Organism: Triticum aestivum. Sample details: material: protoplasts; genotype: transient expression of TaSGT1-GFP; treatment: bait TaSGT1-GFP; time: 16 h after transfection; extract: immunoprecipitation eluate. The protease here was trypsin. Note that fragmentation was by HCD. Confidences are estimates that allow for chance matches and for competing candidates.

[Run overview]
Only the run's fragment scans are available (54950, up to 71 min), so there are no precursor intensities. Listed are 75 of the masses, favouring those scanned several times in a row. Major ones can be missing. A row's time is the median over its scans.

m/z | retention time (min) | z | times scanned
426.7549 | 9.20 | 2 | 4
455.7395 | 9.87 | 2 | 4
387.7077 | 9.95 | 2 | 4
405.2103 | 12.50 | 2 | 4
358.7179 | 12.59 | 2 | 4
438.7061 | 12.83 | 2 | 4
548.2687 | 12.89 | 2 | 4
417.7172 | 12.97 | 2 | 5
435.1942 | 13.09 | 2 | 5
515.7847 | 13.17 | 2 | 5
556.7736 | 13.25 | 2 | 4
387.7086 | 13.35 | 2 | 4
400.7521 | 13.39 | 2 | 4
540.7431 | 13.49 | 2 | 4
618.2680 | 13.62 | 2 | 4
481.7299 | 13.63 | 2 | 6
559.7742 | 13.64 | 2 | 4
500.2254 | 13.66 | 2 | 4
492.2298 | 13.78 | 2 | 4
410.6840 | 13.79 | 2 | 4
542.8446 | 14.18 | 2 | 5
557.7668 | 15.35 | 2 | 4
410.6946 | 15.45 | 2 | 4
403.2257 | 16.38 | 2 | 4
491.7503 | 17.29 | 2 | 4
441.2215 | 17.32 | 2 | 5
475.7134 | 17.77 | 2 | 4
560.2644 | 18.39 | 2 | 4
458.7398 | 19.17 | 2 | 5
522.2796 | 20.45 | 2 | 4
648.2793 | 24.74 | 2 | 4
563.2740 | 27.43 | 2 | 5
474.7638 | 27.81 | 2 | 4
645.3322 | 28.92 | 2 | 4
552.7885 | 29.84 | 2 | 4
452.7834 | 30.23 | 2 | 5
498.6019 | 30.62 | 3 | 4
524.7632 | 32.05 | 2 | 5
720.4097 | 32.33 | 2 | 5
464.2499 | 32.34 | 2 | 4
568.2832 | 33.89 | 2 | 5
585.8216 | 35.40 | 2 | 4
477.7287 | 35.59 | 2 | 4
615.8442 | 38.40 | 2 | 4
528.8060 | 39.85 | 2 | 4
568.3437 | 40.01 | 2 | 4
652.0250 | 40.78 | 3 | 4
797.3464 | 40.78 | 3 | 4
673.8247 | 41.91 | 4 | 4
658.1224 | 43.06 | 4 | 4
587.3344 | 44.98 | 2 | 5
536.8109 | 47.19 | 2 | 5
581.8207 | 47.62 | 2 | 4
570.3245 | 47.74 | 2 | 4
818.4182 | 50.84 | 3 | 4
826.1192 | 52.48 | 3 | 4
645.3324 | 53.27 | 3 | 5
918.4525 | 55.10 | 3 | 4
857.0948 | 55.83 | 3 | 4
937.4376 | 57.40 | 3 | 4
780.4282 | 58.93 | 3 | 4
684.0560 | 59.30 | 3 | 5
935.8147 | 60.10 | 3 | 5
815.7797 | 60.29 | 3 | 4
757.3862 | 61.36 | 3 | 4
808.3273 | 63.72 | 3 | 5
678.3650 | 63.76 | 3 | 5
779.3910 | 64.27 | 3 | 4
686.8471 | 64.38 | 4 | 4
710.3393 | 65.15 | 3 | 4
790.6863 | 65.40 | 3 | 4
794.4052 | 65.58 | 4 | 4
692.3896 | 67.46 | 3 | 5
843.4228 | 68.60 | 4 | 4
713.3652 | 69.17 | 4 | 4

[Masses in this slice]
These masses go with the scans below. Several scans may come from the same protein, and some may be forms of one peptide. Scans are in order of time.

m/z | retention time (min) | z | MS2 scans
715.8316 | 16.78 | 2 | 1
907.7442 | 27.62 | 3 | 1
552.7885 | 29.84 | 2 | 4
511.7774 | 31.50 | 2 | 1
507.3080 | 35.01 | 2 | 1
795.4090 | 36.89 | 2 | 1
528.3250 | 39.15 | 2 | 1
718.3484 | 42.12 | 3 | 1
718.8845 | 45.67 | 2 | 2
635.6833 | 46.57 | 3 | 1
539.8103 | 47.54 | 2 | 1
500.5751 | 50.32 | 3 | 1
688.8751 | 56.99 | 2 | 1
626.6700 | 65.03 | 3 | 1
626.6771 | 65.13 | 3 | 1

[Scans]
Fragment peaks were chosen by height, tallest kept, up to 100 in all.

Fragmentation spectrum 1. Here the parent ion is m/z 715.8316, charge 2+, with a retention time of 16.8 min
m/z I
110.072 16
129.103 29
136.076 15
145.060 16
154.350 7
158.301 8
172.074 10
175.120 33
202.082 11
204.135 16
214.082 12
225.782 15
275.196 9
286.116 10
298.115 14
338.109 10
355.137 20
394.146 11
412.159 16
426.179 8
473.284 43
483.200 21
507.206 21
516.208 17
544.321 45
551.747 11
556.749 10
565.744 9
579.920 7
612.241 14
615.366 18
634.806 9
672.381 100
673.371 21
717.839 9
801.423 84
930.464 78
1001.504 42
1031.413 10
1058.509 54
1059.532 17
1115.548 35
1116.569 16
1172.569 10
Likeliest peptide: SGGGGGGAEEGAAGAAVR
Assignment confidence: 99%
Alternative assignments: none close
From: homocysteine S-methyltransferase (CFC21_070103, A0A9R1HCX5)
Assigned peaks:
  145.060 b(2)
  172.074 internal-GGG
  175.120 y(1)
  202.082 b(3)
  298.115 b(5)-18
  355.137 b(6)-18
  412.159 b(7)-18
  473.284 y(5)
  483.200 b(8)-18
  544.321 y(6)
  612.241 b(9)-18
  615.366 y(7)
  634.806 y(16)-18(2+)
  672.381 y(8)
  801.423 y(9)
  930.464 y(10)
  1001.504 y(11)
  1115.548 y(13)
  1172.569 y(14)

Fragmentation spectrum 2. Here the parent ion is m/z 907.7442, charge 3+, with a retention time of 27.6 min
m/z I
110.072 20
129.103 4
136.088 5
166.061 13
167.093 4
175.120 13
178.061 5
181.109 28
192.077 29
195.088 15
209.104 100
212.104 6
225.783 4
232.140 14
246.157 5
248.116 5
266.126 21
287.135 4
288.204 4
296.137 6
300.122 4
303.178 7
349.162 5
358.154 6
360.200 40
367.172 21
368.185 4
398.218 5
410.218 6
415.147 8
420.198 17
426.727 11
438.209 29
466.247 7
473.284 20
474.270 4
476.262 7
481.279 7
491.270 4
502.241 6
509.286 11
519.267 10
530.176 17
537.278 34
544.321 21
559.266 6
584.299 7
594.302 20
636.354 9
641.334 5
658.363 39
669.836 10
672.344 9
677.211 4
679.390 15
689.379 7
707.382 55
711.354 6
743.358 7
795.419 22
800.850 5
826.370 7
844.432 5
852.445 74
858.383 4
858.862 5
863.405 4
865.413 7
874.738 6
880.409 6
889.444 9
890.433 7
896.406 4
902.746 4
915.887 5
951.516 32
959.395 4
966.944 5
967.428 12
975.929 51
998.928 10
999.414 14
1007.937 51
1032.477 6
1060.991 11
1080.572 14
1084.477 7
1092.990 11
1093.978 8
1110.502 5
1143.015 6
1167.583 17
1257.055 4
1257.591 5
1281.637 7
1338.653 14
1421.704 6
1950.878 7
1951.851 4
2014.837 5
Likeliest peptide: AHGTAVGLPSDDDM(+15.99)GNSEVGHNALGAGR
Assignment confidence: 99%
Alternative assignments: none close
From: phosphoglycerate mutase (2,3-diphosphoglycerate-independent) (LOC543487, A0A3B6EK73)
Assigned peaks:
  110.072 imm H
  167.093 internal-HG-28
  175.120 y(1)
  181.109 a(2)
  195.088 internal-HG
  209.104 b(2)
  232.140 y(2)
  248.116 b(3)-18
  266.126 b(3)
  296.137 internal-HGT
  300.122 internal-PSD
  303.178 y(3)
  349.162 b(4)-18
  360.200 y(4)
  367.172 b(4)
  398.218 y(8)(2+)
  410.218 a(5)
  415.147 internal-PSDD
  420.198 b(5)-18
  426.727 y(9)(2+)
  438.209 b(5)
  473.284 y(5)
  476.262 y(10)(2+)
  509.286 a(6)
  519.267 b(6)-18
  530.176 internal-PSDDD
  537.278 b(6)
  544.321 y(6)
  584.299 y(12)(2+)
  594.302 b(7)
  641.334 y(7)-17
  658.363 y(7)
  669.836 y(14)(2+)
  677.211 internal-PSDDDM(+15.99)
  679.390 a(8)
  689.379 b(8)-18
  707.382 b(8)
  711.354 y(15)-64(2+)
  743.358 y(15)(2+)
  795.419 y(8)
  800.850 y(16)(2+)
  852.445 y(9)
  858.383 y(17)(2+)
  915.887 y(18)(2+)
  951.516 y(10)
  959.395 y(19)(2+)
  975.929 y(20)-64(2+)
  998.928 y(20)-18(2+)
  999.414 y(20)-17(2+)
  1007.937 y(20)(2+)
  1060.991 y(22)-64(2+)
  1080.572 y(11)
  1084.477 y(22)-17(2+)
  1092.990 y(22)(2+)
  1167.583 y(12)
  1257.055 y(26)(2+)
  1281.637 y(13)
  1338.653 y(14)
  2014.837 y(20)

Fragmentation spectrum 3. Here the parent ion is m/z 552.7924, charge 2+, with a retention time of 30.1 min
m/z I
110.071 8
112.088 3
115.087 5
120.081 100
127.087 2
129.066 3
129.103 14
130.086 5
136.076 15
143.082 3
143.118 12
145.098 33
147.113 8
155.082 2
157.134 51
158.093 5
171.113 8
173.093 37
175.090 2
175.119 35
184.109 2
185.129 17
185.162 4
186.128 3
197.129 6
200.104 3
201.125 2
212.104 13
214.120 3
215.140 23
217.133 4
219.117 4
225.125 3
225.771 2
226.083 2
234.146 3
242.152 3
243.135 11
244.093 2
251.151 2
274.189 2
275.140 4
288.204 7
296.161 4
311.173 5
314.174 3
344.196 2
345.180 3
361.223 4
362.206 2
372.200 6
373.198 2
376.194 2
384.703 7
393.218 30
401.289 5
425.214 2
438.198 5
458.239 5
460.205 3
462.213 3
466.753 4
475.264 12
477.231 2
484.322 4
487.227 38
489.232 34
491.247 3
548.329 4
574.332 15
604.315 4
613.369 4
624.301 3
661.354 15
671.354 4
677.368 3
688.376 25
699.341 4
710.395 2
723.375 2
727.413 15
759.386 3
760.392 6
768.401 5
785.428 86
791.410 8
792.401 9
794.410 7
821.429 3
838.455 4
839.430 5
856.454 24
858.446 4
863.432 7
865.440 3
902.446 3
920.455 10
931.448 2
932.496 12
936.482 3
Likeliest peptide: TAFPNVNSVR
Assignment confidence: 99%
Alternative assignments: none close
From: Peroxidase (LOC123140891, A0A3B6QCI9)
Assigned peaks:
  112.088 imm R-17
  120.081 imm F
  145.098 a(2)
  155.082 b(2)-18
  158.093 y(1)-17
  173.093 b(2)
  175.119 y(1)
  184.109 internal-PN-28
  212.104 internal-PN
  214.120 internal-NV
  274.189 y(2)
  311.173 internal-PNV
  344.196 y(3)-17
  361.223 y(3)
  384.703 y(7)-17(2+)
  393.218 y(7)(2+)
  425.214 internal-PNVN
  458.239 y(4)-17
  466.753 y(8)(2+)
  475.264 y(4)
  574.332 y(5)
  671.354 y(6)-17
  688.376 y(6)
  768.401 y(7)-17
  785.428 y(7)
  932.496 y(8)

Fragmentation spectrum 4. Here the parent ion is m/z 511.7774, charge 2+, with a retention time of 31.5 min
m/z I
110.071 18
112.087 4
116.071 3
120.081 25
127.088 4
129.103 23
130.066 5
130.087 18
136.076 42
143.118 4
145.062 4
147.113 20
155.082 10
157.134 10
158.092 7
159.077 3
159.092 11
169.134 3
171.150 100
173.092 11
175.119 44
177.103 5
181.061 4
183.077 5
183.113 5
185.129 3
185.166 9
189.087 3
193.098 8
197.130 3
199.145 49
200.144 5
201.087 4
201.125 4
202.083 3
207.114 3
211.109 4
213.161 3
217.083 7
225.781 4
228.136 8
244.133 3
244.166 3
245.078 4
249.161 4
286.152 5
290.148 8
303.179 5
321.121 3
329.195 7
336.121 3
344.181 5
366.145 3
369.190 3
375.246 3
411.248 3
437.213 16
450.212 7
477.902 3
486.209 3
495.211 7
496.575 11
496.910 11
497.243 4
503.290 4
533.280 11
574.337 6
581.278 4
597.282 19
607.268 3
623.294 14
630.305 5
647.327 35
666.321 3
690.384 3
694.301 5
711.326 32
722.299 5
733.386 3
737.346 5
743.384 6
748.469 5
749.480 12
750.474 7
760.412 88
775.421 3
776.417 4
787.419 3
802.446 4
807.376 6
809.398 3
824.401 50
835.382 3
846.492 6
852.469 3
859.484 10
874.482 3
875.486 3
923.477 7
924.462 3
Likeliest peptide: VVLNFM(+15.99)QR
Assignment confidence: 99%
Alternative assignments: none close
Assigned peaks:
  112.087 imm R-17
  120.081 imm F
  158.092 y(1)-17
  171.150 a(2)
  175.119 y(1)
  199.145 b(2)
  286.152 y(2)-17
  303.179 y(2)
  450.212 y(3)
  533.280 y(4)-64
  597.282 y(4)
  647.327 y(5)-64
  694.301 y(5)-17
  711.326 y(5)
  760.412 y(6)-64
  807.376 y(6)-17
  824.401 y(6)
  859.484 y(7)-64
  923.477 y(7)

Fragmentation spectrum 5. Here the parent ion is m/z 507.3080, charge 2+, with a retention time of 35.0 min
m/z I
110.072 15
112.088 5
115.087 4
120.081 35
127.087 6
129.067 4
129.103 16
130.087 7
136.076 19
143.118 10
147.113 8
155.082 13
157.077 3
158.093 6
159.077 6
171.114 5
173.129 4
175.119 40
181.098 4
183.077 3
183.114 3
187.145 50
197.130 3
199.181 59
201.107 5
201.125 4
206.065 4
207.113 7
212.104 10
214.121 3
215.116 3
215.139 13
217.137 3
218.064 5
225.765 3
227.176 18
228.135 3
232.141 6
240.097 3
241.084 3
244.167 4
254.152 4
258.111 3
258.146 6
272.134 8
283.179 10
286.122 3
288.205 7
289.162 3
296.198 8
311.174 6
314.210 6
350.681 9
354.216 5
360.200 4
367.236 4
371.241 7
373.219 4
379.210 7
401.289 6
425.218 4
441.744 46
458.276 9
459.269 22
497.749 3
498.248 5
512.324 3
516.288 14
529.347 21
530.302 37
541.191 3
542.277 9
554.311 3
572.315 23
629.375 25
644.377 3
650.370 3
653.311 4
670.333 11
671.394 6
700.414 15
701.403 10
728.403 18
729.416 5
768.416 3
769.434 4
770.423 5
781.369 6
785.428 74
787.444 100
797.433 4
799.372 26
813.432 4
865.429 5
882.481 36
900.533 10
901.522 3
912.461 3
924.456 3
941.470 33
Likeliest peptide: LLSAVAGLNR
Assignment confidence: 99%
Alternative assignments: none close
From: Plastid lipid-associated protein/fibrillin conserved domain-containing protein (CAMPLR22A2D_LOCUS1332, A0A9R1JEG3)
Assigned peaks:
  112.088 imm R-17
  158.093 y(1)-17
  175.119 y(1)
  199.181 a(2)
  227.176 b(2)
  228.135 internal-VAG
  258.146 internal-SAV
  272.134 y(2)-17
  289.162 y(2)
  296.198 b(3)-18
  314.210 b(3)
  367.236 b(4)-18
  459.269 y(4)
  530.302 y(5)
  629.375 y(6)
  700.414 y(7)
  769.434 y(8)-18
  770.423 y(8)-17
  787.444 y(8)
  900.533 y(9)

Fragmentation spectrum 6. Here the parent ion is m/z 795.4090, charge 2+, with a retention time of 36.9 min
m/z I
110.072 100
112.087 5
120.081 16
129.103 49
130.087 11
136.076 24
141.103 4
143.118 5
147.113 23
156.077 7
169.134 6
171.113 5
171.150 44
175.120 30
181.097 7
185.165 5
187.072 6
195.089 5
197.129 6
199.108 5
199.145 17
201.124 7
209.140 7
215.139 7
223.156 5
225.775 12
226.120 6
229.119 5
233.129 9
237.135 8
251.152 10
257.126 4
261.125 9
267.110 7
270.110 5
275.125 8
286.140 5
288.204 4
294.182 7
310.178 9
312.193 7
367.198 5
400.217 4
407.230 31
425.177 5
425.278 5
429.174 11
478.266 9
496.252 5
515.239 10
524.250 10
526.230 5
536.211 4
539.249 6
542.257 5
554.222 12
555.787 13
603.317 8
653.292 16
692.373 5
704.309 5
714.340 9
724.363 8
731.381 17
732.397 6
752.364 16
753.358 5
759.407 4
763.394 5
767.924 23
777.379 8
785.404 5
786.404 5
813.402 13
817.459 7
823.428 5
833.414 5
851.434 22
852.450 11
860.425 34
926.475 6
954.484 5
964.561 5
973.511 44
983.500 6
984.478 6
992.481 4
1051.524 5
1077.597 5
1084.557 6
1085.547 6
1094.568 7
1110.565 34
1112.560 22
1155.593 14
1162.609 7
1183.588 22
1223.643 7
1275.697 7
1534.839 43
Likeliest peptide: RGWDAQVLGEAPYK
Assignment confidence: 99%
Alternative assignments: none close
From: a variant or close relative of phosphoglycerate mutase (2,3-diphosphoglycerate-independent) (LOC543487, A0A3B6EK73)
Assigned peaks:
  112.087 imm R-17
  129.103 y(1)-18
  130.087 y(1)-17
  136.076 imm Y
  147.113 y(1)
  310.178 y(2)
  407.230 y(3)
  478.266 y(4)
  515.239 b(4)
  714.340 b(6)
  759.407 y(7)-18
  785.404 a(7)
  786.404 precursor-18(2+)
  813.402 b(7)
  926.475 b(8)
  983.500 b(9)
  1084.557 a(10)
  1112.560 b(10)
  1155.593 a(11)
  1183.588 b(11)

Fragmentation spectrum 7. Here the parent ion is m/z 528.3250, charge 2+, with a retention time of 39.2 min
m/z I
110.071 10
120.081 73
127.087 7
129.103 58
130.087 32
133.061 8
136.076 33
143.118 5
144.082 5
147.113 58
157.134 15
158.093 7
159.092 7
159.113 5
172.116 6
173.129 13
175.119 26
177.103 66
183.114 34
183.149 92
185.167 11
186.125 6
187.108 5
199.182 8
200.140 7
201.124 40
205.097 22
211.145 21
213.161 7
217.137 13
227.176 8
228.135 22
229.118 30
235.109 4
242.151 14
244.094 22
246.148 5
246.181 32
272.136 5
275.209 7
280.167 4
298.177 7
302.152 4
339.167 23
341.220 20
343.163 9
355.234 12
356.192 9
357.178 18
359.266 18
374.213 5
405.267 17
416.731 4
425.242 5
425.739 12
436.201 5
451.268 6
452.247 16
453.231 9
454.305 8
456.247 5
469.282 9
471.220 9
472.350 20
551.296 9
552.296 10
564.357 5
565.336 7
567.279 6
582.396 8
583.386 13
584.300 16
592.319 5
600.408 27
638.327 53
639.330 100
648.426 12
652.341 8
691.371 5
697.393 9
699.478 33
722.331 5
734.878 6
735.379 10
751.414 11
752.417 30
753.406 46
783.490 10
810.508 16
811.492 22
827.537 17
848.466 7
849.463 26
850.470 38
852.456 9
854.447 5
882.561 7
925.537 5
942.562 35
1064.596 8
Likeliest peptide: LDQVQLIVK
Assignment confidence: 99%
Alternative assignments: none close
From: phosphoglycerate mutase (2,3-diphosphoglycerate-independent) (LOC543487, A0A3B6EK73)
Assigned peaks:
  129.103 y(1)-18
  130.087 y(1)-17
  147.113 y(1)
  201.124 a(2)
  229.118 b(2)
  246.181 y(2)
  339.167 b(3)-18
  341.220 internal-VQL
  343.163 internal-DQV
  355.234 internal-QLI
  356.192 internal-QVQ
  357.178 b(3)
  359.266 y(3)
  454.305 internal-VQLI
  456.247 b(4)
  471.220 internal-DQVQ
  472.350 y(4)
  567.279 b(5)-17
  583.386 y(5)-17
  584.300 b(5)
  600.408 y(5)
  697.393 b(6)
  699.478 y(6)
  810.508 y(7)-17
  827.537 y(7)
  925.537 y(8)-17
  942.562 y(8)

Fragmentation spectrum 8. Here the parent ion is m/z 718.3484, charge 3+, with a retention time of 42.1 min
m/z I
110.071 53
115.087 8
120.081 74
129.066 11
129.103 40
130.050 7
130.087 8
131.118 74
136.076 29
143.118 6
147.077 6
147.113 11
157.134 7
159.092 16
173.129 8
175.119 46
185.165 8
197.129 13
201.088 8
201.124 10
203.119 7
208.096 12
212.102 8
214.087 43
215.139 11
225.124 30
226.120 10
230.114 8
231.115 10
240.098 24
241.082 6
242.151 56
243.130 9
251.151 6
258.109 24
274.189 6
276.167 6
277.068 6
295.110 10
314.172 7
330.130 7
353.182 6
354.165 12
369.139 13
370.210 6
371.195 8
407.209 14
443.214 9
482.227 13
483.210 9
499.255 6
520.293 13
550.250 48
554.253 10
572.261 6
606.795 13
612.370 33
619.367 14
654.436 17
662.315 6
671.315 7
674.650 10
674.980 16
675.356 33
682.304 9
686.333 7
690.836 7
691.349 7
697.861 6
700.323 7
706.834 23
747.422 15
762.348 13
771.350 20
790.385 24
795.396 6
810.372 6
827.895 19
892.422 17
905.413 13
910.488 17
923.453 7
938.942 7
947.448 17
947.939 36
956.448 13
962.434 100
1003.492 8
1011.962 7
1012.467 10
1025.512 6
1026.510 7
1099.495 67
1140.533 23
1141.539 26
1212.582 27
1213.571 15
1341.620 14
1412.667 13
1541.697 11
Likeliest peptide: LQQEIEAELHGDDQSWVR
Assignment confidence: 99%
Alternative assignments: none close
From: Eukaryotic translation initiation factor isoform 4G-2 (Q41583)
Assigned peaks:
  110.071 imm H
  159.092 imm W
  175.119 y(1)
  201.088 internal-EA
  225.124 b(2)-17
  230.114 internal-QE-28
  240.098 internal-QE-18
  242.151 b(2)
  251.151 internal-LH
  258.109 internal-QE
  274.189 y(2)
  314.172 internal-IEA
  330.130 internal-EAE
  353.182 b(3)-17
  370.210 b(3)
  371.195 internal-QEI
  443.214 internal-EIEA
  482.227 b(4)-17
  499.255 b(4)
  550.250 y(9)(2+)
  606.795 y(10)(2+)
  662.315 y(11)-18(2+)
  671.315 y(11)(2+)
  675.356 y(5)
  706.834 y(12)(2+)
  762.348 y(13)-18(2+)
  771.350 y(13)(2+)
  790.385 y(6)
  795.396 b(7)-17
  827.895 y(14)(2+)
  892.422 y(15)(2+)
  905.413 y(7)
  923.453 b(8)-18
  947.448 y(16)-18(2+)
  947.939 y(16)-17(2+)
  956.448 y(16)(2+)
  962.434 y(8)
  1011.962 y(17)-17(2+)
  1012.467 y(17)-17(2+) iso1
  1099.495 y(9)
  1212.582 y(10)
  1341.620 y(11)
  1412.667 y(12)
  1541.697 y(13)

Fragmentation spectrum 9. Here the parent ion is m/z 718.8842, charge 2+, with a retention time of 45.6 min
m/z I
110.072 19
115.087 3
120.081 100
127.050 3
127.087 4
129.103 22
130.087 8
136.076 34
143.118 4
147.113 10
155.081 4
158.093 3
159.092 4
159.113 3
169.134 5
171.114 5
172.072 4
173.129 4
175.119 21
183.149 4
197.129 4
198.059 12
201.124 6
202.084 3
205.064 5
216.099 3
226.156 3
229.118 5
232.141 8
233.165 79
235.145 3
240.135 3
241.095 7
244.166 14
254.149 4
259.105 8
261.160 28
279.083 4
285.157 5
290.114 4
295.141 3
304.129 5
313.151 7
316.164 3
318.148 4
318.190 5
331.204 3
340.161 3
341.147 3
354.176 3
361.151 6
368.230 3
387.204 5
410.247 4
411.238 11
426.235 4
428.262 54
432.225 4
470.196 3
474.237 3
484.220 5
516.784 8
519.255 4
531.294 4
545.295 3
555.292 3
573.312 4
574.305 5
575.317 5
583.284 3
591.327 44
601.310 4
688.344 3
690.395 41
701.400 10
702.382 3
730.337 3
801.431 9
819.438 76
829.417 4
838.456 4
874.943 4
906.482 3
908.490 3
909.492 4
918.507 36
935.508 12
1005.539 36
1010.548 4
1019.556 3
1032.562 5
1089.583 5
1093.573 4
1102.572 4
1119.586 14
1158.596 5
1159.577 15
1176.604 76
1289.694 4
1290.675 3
Likeliest peptide: FLGNSVEVYPVGR
Assignment confidence: 90%
Alternative assignments: none close
From: Oxysterol-binding protein (CFC21_058055, A0A9R1GMB2)
Assigned peaks:
  120.081 imm F
  136.076 imm Y
  143.118 internal-LG-28
  158.093 y(1)-17
  169.134 internal-PV-28
  171.114 internal-LG
  172.072 internal-GN
  175.119 y(1)
  197.129 internal-PV
  201.124 internal-VE-28
  202.084 internal-NS
  229.118 internal-VE
  232.141 y(2)
  233.165 a(2)
  241.095 internal-GNS-18
  254.149 internal-PVG
  259.105 internal-GNS
  261.160 b(2)
  285.157 internal-LGN
  411.238 y(4)-17
  428.262 y(4)
  432.225 b(4)
  519.255 b(5)
  574.305 y(5)-17
  591.327 y(5)
  690.395 y(6)
  730.337 b(7)-17
  801.431 y(7)-18
  819.438 y(7)
  829.417 b(8)-17
  918.507 y(8)
  1005.539 y(9)
  1119.586 y(10)
  1158.596 y(11)-18
  1159.577 y(11)-17
  1176.604 y(11)
  1289.694 y(12)

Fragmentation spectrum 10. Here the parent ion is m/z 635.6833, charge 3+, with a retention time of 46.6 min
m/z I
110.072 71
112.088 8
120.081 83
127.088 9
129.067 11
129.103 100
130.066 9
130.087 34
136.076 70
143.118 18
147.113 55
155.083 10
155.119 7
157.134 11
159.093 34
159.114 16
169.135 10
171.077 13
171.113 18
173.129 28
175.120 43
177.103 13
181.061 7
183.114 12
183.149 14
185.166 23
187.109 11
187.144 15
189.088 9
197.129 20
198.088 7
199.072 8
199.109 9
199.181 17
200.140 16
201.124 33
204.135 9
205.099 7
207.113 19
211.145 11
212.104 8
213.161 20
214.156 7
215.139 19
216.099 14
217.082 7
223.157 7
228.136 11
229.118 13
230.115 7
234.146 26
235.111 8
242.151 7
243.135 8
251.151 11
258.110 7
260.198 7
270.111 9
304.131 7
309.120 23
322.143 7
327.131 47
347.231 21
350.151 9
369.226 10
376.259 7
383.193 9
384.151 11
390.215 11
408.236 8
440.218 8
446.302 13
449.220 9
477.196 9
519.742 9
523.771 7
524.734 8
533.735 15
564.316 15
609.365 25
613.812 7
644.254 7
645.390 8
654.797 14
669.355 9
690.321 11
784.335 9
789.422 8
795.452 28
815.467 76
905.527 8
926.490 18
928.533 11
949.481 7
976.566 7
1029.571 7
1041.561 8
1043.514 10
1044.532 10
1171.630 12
Likeliest peptide: not identified

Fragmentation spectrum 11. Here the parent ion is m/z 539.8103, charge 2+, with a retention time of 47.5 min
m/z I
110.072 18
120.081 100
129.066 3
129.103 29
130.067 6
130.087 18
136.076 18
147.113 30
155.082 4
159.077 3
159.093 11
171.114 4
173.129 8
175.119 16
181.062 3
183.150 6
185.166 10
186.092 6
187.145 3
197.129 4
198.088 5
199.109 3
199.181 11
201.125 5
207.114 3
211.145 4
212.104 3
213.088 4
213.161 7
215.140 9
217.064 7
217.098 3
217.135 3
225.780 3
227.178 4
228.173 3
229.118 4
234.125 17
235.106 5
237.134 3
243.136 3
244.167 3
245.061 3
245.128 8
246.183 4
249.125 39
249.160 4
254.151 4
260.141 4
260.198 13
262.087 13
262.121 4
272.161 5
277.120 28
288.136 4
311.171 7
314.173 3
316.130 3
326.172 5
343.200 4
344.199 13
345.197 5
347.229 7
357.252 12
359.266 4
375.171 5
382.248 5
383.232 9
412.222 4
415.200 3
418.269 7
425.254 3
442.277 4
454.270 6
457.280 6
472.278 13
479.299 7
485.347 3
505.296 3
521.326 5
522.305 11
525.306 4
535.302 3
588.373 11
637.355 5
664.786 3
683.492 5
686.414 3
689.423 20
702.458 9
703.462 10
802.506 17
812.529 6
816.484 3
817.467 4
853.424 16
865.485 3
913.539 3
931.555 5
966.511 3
Likeliest peptide: FEITGIASIK
Assignment confidence: 99%
Alternative assignments: none close
From: Plastid lipid-associated protein/fibrillin conserved domain-containing protein (CAMPLR22A2D_LOCUS1332, A0A9R1JEG3)
Assigned peaks:
  120.081 imm F
  129.103 y(1)-18
  130.087 y(1)-17
  147.113 y(1)
  249.125 a(2)
  254.151 internal-ITG-18
  260.198 y(2)
  272.161 internal-ITG
  277.120 b(2)
  343.200 internal-TGIA
  347.229 y(3)
  418.269 y(4)
  588.373 y(6)
  689.423 y(7)
  802.506 y(8)
  913.539 y(9)-18
  931.555 y(9)

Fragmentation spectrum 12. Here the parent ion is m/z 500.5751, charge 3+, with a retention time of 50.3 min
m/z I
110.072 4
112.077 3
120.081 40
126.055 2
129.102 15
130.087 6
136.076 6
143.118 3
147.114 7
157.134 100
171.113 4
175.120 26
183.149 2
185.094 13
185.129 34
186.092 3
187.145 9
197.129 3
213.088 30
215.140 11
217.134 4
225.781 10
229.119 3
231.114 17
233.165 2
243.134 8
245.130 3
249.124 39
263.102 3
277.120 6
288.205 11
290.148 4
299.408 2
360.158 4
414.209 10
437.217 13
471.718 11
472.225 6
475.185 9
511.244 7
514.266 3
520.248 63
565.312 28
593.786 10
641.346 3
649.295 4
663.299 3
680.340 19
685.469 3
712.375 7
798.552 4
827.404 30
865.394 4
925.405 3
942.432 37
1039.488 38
Likeliest peptide: ALEFPDFDKFDR
Assignment confidence: 99%
Alternative assignments: none close
From: phosphoglycerate mutase (2,3-diphosphoglycerate-independent) (LOC543487, A0A3B6EK73)
Assigned peaks:
  120.081 imm F
  157.134 a(2)
  175.120 y(1)
  185.094 internal-PD-28
  185.129 b(2)
  213.088 internal-PD
  215.140 internal-LE-28
  217.134 internal-FP-28
  243.134 internal-LE
  245.130 internal-FP
  249.124 internal-EF-28
  263.102 internal-DF
  277.120 internal-EF
  290.148 y(2)
  360.158 internal-FPD
  414.209 y(6)(2+)
  437.217 y(3)
  471.718 y(7)(2+)
  475.185 internal-PDFD
  511.244 y(8)-18(2+)
  520.248 y(8)(2+)
  565.312 y(4)
  593.786 y(9)(2+)
  649.295 y(10)-18(2+)
  663.299 b(11)(2+)
  680.340 y(5)
  827.404 y(6)
  925.405 y(7)-17
  942.432 y(7)
  1039.488 y(8)

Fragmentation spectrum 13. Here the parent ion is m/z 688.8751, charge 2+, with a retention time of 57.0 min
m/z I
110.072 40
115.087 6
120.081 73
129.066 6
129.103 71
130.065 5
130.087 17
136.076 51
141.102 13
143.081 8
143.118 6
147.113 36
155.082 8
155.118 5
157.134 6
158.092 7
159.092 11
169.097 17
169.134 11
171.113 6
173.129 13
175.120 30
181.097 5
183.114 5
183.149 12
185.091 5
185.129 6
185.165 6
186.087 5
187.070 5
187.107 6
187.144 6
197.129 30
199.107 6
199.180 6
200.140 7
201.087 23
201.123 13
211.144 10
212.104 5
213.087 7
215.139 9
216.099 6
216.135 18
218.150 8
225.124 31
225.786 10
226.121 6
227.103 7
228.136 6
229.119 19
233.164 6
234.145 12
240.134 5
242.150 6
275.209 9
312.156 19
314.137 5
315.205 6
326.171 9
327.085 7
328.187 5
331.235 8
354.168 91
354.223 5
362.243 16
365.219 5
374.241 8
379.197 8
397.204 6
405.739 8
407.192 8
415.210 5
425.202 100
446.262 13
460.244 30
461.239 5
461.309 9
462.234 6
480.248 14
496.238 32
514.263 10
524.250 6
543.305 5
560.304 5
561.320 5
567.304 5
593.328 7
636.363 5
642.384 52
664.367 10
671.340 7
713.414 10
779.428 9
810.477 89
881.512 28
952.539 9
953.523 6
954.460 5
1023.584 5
Likeliest peptide: (-17.03)-QLEAAAPAPVDLAK
Assignment confidence: 99%
Alternative assignments: none close
From: Plastid lipid-associated protein/fibrillin conserved domain-containing protein (CAMPLR22A2D_LOCUS1332, A0A9R1JEG3)
Assigned peaks:
  115.087 internal-AA-28
  129.103 y(1)-18
  130.087 y(1)-17
  141.102 internal-AP-28
  143.081 internal-AA
  147.113 y(1)
  157.134 internal-LA-28
  169.097 internal-AP
  185.129 internal-LA
  197.129 a(2)
  200.140 y(2)-18
  201.087 internal-EA
  201.123 y(2)-17
  218.150 y(2)
  225.124 b(2)
  229.119 internal-DL
  240.134 internal-AAP
  312.156 internal-PVD
  326.171 a(3)
  328.187 internal-VDL
  331.235 y(3)
  354.168 b(3)
  365.219 internal-PAPV
  405.739 y(8)(2+)
  407.192 b(4)-18
  425.202 b(4)
  446.262 y(4)
  480.248 internal-PAPVD
  496.238 b(5)
  593.328 internal-PAPVDL
  642.384 y(6)
  713.414 y(7)
  810.477 y(8)
  881.512 y(9)
  952.539 y(10)
  1023.584 y(11)

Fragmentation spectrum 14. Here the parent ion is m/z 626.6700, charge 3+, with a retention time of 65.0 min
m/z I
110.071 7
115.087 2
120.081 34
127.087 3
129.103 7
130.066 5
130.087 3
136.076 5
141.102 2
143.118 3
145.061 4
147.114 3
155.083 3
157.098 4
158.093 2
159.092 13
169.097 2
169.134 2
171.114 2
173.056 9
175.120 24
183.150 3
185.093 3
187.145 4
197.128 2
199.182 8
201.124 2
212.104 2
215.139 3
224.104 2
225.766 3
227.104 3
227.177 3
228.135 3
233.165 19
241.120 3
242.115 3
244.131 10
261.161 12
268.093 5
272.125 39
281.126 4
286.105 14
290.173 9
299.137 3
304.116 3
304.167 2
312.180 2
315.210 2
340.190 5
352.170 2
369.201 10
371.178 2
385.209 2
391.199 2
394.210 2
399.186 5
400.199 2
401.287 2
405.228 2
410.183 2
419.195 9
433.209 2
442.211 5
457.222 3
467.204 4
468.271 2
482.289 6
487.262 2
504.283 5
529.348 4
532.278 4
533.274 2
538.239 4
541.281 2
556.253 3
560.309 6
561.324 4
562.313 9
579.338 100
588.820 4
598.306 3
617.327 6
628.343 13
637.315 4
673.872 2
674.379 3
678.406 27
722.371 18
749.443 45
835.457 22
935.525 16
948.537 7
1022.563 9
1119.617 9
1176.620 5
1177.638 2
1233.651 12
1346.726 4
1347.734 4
Likeliest peptide: DGVFLLGGPSWAVPLGHR
Assignment confidence: 99%
Alternative assignments: none close
From: Peroxidase (LOC123140891, A0A3B6QCI9)
Assigned peaks:
  110.071 imm H
  120.081 imm F
  127.087 internal-GP-28
  129.103 internal-GV-28
  143.118 internal-LG-28
  145.061 a(2)
  155.083 internal-GP
  157.098 internal-GV
  158.093 y(1)-17
  159.092 imm W
  169.134 internal-VP-28
  171.114 internal-LG
  173.056 b(2)
  175.120 y(1)
  185.093 internal-PS
  197.128 internal-VP
  199.182 internal-LL-28
  212.104 internal-GGP
  224.104 internal-GPS-18
  227.177 internal-LL
  228.135 internal-LGG
  233.165 internal-FL-28
  242.115 internal-GPS
  244.131 a(3)
  261.161 internal-FL
  272.125 b(3)
  290.173 y(5)(2+)
  299.137 internal-GGPS
  304.167 internal-GVF
  312.180 y(2)
  352.170 y(3)-17
  369.201 y(3)
  391.199 a(4)
  405.228 internal-PLGH
  419.195 b(4)
  442.211 internal-PSWA
  468.271 y(8)(2+)
  482.289 y(4)
  504.283 a(5)
  532.278 b(5)
  541.281 internal-PSWAV
  560.309 y(10)(2+)
  562.313 y(5)-17
  579.338 y(5)
  588.820 y(11)(2+)
  617.327 y(12)(2+)
  673.872 y(13)(2+)
  674.379 y(13)(2+) iso1
  678.406 y(6)
  749.443 y(7)
  935.525 y(8)
  1022.563 y(9)
  1119.617 y(10)
  1176.620 y(11)
  1233.651 y(12)
  1346.726 y(13)
  1347.734 y(13) iso1

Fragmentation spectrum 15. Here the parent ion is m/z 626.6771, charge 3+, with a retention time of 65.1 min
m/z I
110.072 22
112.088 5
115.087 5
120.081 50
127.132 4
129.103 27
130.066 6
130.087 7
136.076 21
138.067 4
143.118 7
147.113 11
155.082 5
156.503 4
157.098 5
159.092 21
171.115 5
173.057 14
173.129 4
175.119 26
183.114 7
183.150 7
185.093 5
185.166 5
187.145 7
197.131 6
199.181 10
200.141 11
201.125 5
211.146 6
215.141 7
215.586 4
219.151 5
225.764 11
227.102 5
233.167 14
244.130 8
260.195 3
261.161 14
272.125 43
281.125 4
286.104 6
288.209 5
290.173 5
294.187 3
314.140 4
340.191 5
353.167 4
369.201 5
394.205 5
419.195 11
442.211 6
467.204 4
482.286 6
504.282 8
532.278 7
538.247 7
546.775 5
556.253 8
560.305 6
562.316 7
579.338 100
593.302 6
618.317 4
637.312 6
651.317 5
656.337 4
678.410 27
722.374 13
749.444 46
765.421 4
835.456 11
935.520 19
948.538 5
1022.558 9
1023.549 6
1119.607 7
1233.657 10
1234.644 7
The same precursor as scan 14 and at about the same time. The peaks in common include that scan's y(5)(2+), y(6), y(7), y(8), y(9), y(10), y(10)(2+) and y(12).
Likeliest peptide: DGVFLLGGPSWAVPLGHR
Assignment confidence: 90%
Alternative assignments: none close
From: Peroxidase (LOC123140891, A0A3B6QCI9)
Assigned peaks:
  110.072 imm H
  112.088 imm R-17
  120.081 imm F
  129.103 internal-GV-28
  143.118 internal-LG-28
  155.082 internal-GP
  157.098 internal-GV
  159.092 imm W
  171.115 internal-LG
  173.057 b(2)
  175.119 y(1)
  183.150 internal-PL-28
  185.093 internal-PS
  197.131 internal-VP
  211.146 internal-PL
  233.167 internal-FL-28
  244.130 a(3)
  261.161 internal-FL
  272.125 b(3)
  290.173 y(5)(2+)
  369.201 y(3)
  419.195 b(4)
  442.211 internal-PSWA
  482.286 y(4)
  504.282 a(5)
  532.278 b(5)
  560.305 y(10)(2+)
  562.316 y(5)-17
  579.338 y(5)
  678.410 y(6)
  749.444 y(7)
  935.520 y(8)
  1022.558 y(9)
  1119.607 y(10)
  1233.657 y(12)

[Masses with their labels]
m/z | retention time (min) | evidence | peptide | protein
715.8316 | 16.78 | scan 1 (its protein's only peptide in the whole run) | SGGGGGGAEEGAAGAAVR | homocysteine S-methyltransferase (A0A9R1HCX5) (rests on one peptide)
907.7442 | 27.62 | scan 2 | AHGTAVGLPSDDDM(+15.99)GNSEVGHNALGAGR | phosphoglycerate mutase (2,3-diphosphoglycerate-independent) (A0A3B6EK73)
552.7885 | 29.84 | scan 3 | TAFPNVNSVR | Peroxidase (A0A3B6QCI9)
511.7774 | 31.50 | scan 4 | VVLNFM(+15.99)QR | -
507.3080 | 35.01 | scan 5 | LLSAVAGLNR | Plastid lipid-associated protein/fibrillin conserved domain-containing protein (A0A9R1JEG3)
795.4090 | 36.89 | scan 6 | RGWDAQVLGEAPYK | a variant or close relative of phosphoglycerate mutase (2,3-diphosphoglycerate-independent) (A0A3B6EK73)
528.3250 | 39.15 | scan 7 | LDQVQLIVK | phosphoglycerate mutase (2,3-diphosphoglycerate-independent) (A0A3B6EK73)
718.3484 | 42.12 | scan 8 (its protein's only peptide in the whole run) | LQQEIEAELHGDDQSWVR | Eukaryotic translation initiation factor isoform 4G-2 (Q41583) (rests on one peptide)
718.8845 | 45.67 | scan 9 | FLGNSVEVYPVGR | Oxysterol-binding protein (A0A9R1GMB2)
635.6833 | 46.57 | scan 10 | not assigned | -
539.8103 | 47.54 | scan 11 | FEITGIASIK | Plastid lipid-associated protein/fibrillin conserved domain-containing protein (A0A9R1JEG3)
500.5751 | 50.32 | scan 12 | ALEFPDFDKFDR | phosphoglycerate mutase (2,3-diphosphoglycerate-independent) (A0A3B6EK73)
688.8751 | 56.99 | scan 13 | (-17.03)-QLEAAAPAPVDLAK | Plastid lipid-associated protein/fibrillin conserved domain-containing protein (A0A9R1JEG3)
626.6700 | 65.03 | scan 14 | DGVFLLGGPSWAVPLGHR | Peroxidase (A0A3B6QCI9)
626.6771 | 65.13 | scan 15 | DGVFLLGGPSWAVPLGHR | Peroxidase (A0A3B6QCI9)

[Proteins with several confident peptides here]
- Scans 2, 6, 7 and 12: 4 peptides of phosphoglycerate mutase (2,3-diphosphoglycerate-independent) (LOC543487, A0A3B6EK73) or of its close relatives.
- Scans 3, 14 and 15: 2 peptides of Peroxidase (LOC123140891, A0A3B6QCI9). These scans cover residues 91-100 and 132-149 of its 322 residues.
- Scans 5, 11 and 13: 3 peptides of Plastid lipid-associated protein/fibrillin conserved domain-containing protein (CAMPLR22A2D_LOCUS1332, A0A9R1JEG3). These scans cover residues 82-91, 109-122 and 202-211 of its 277 residues.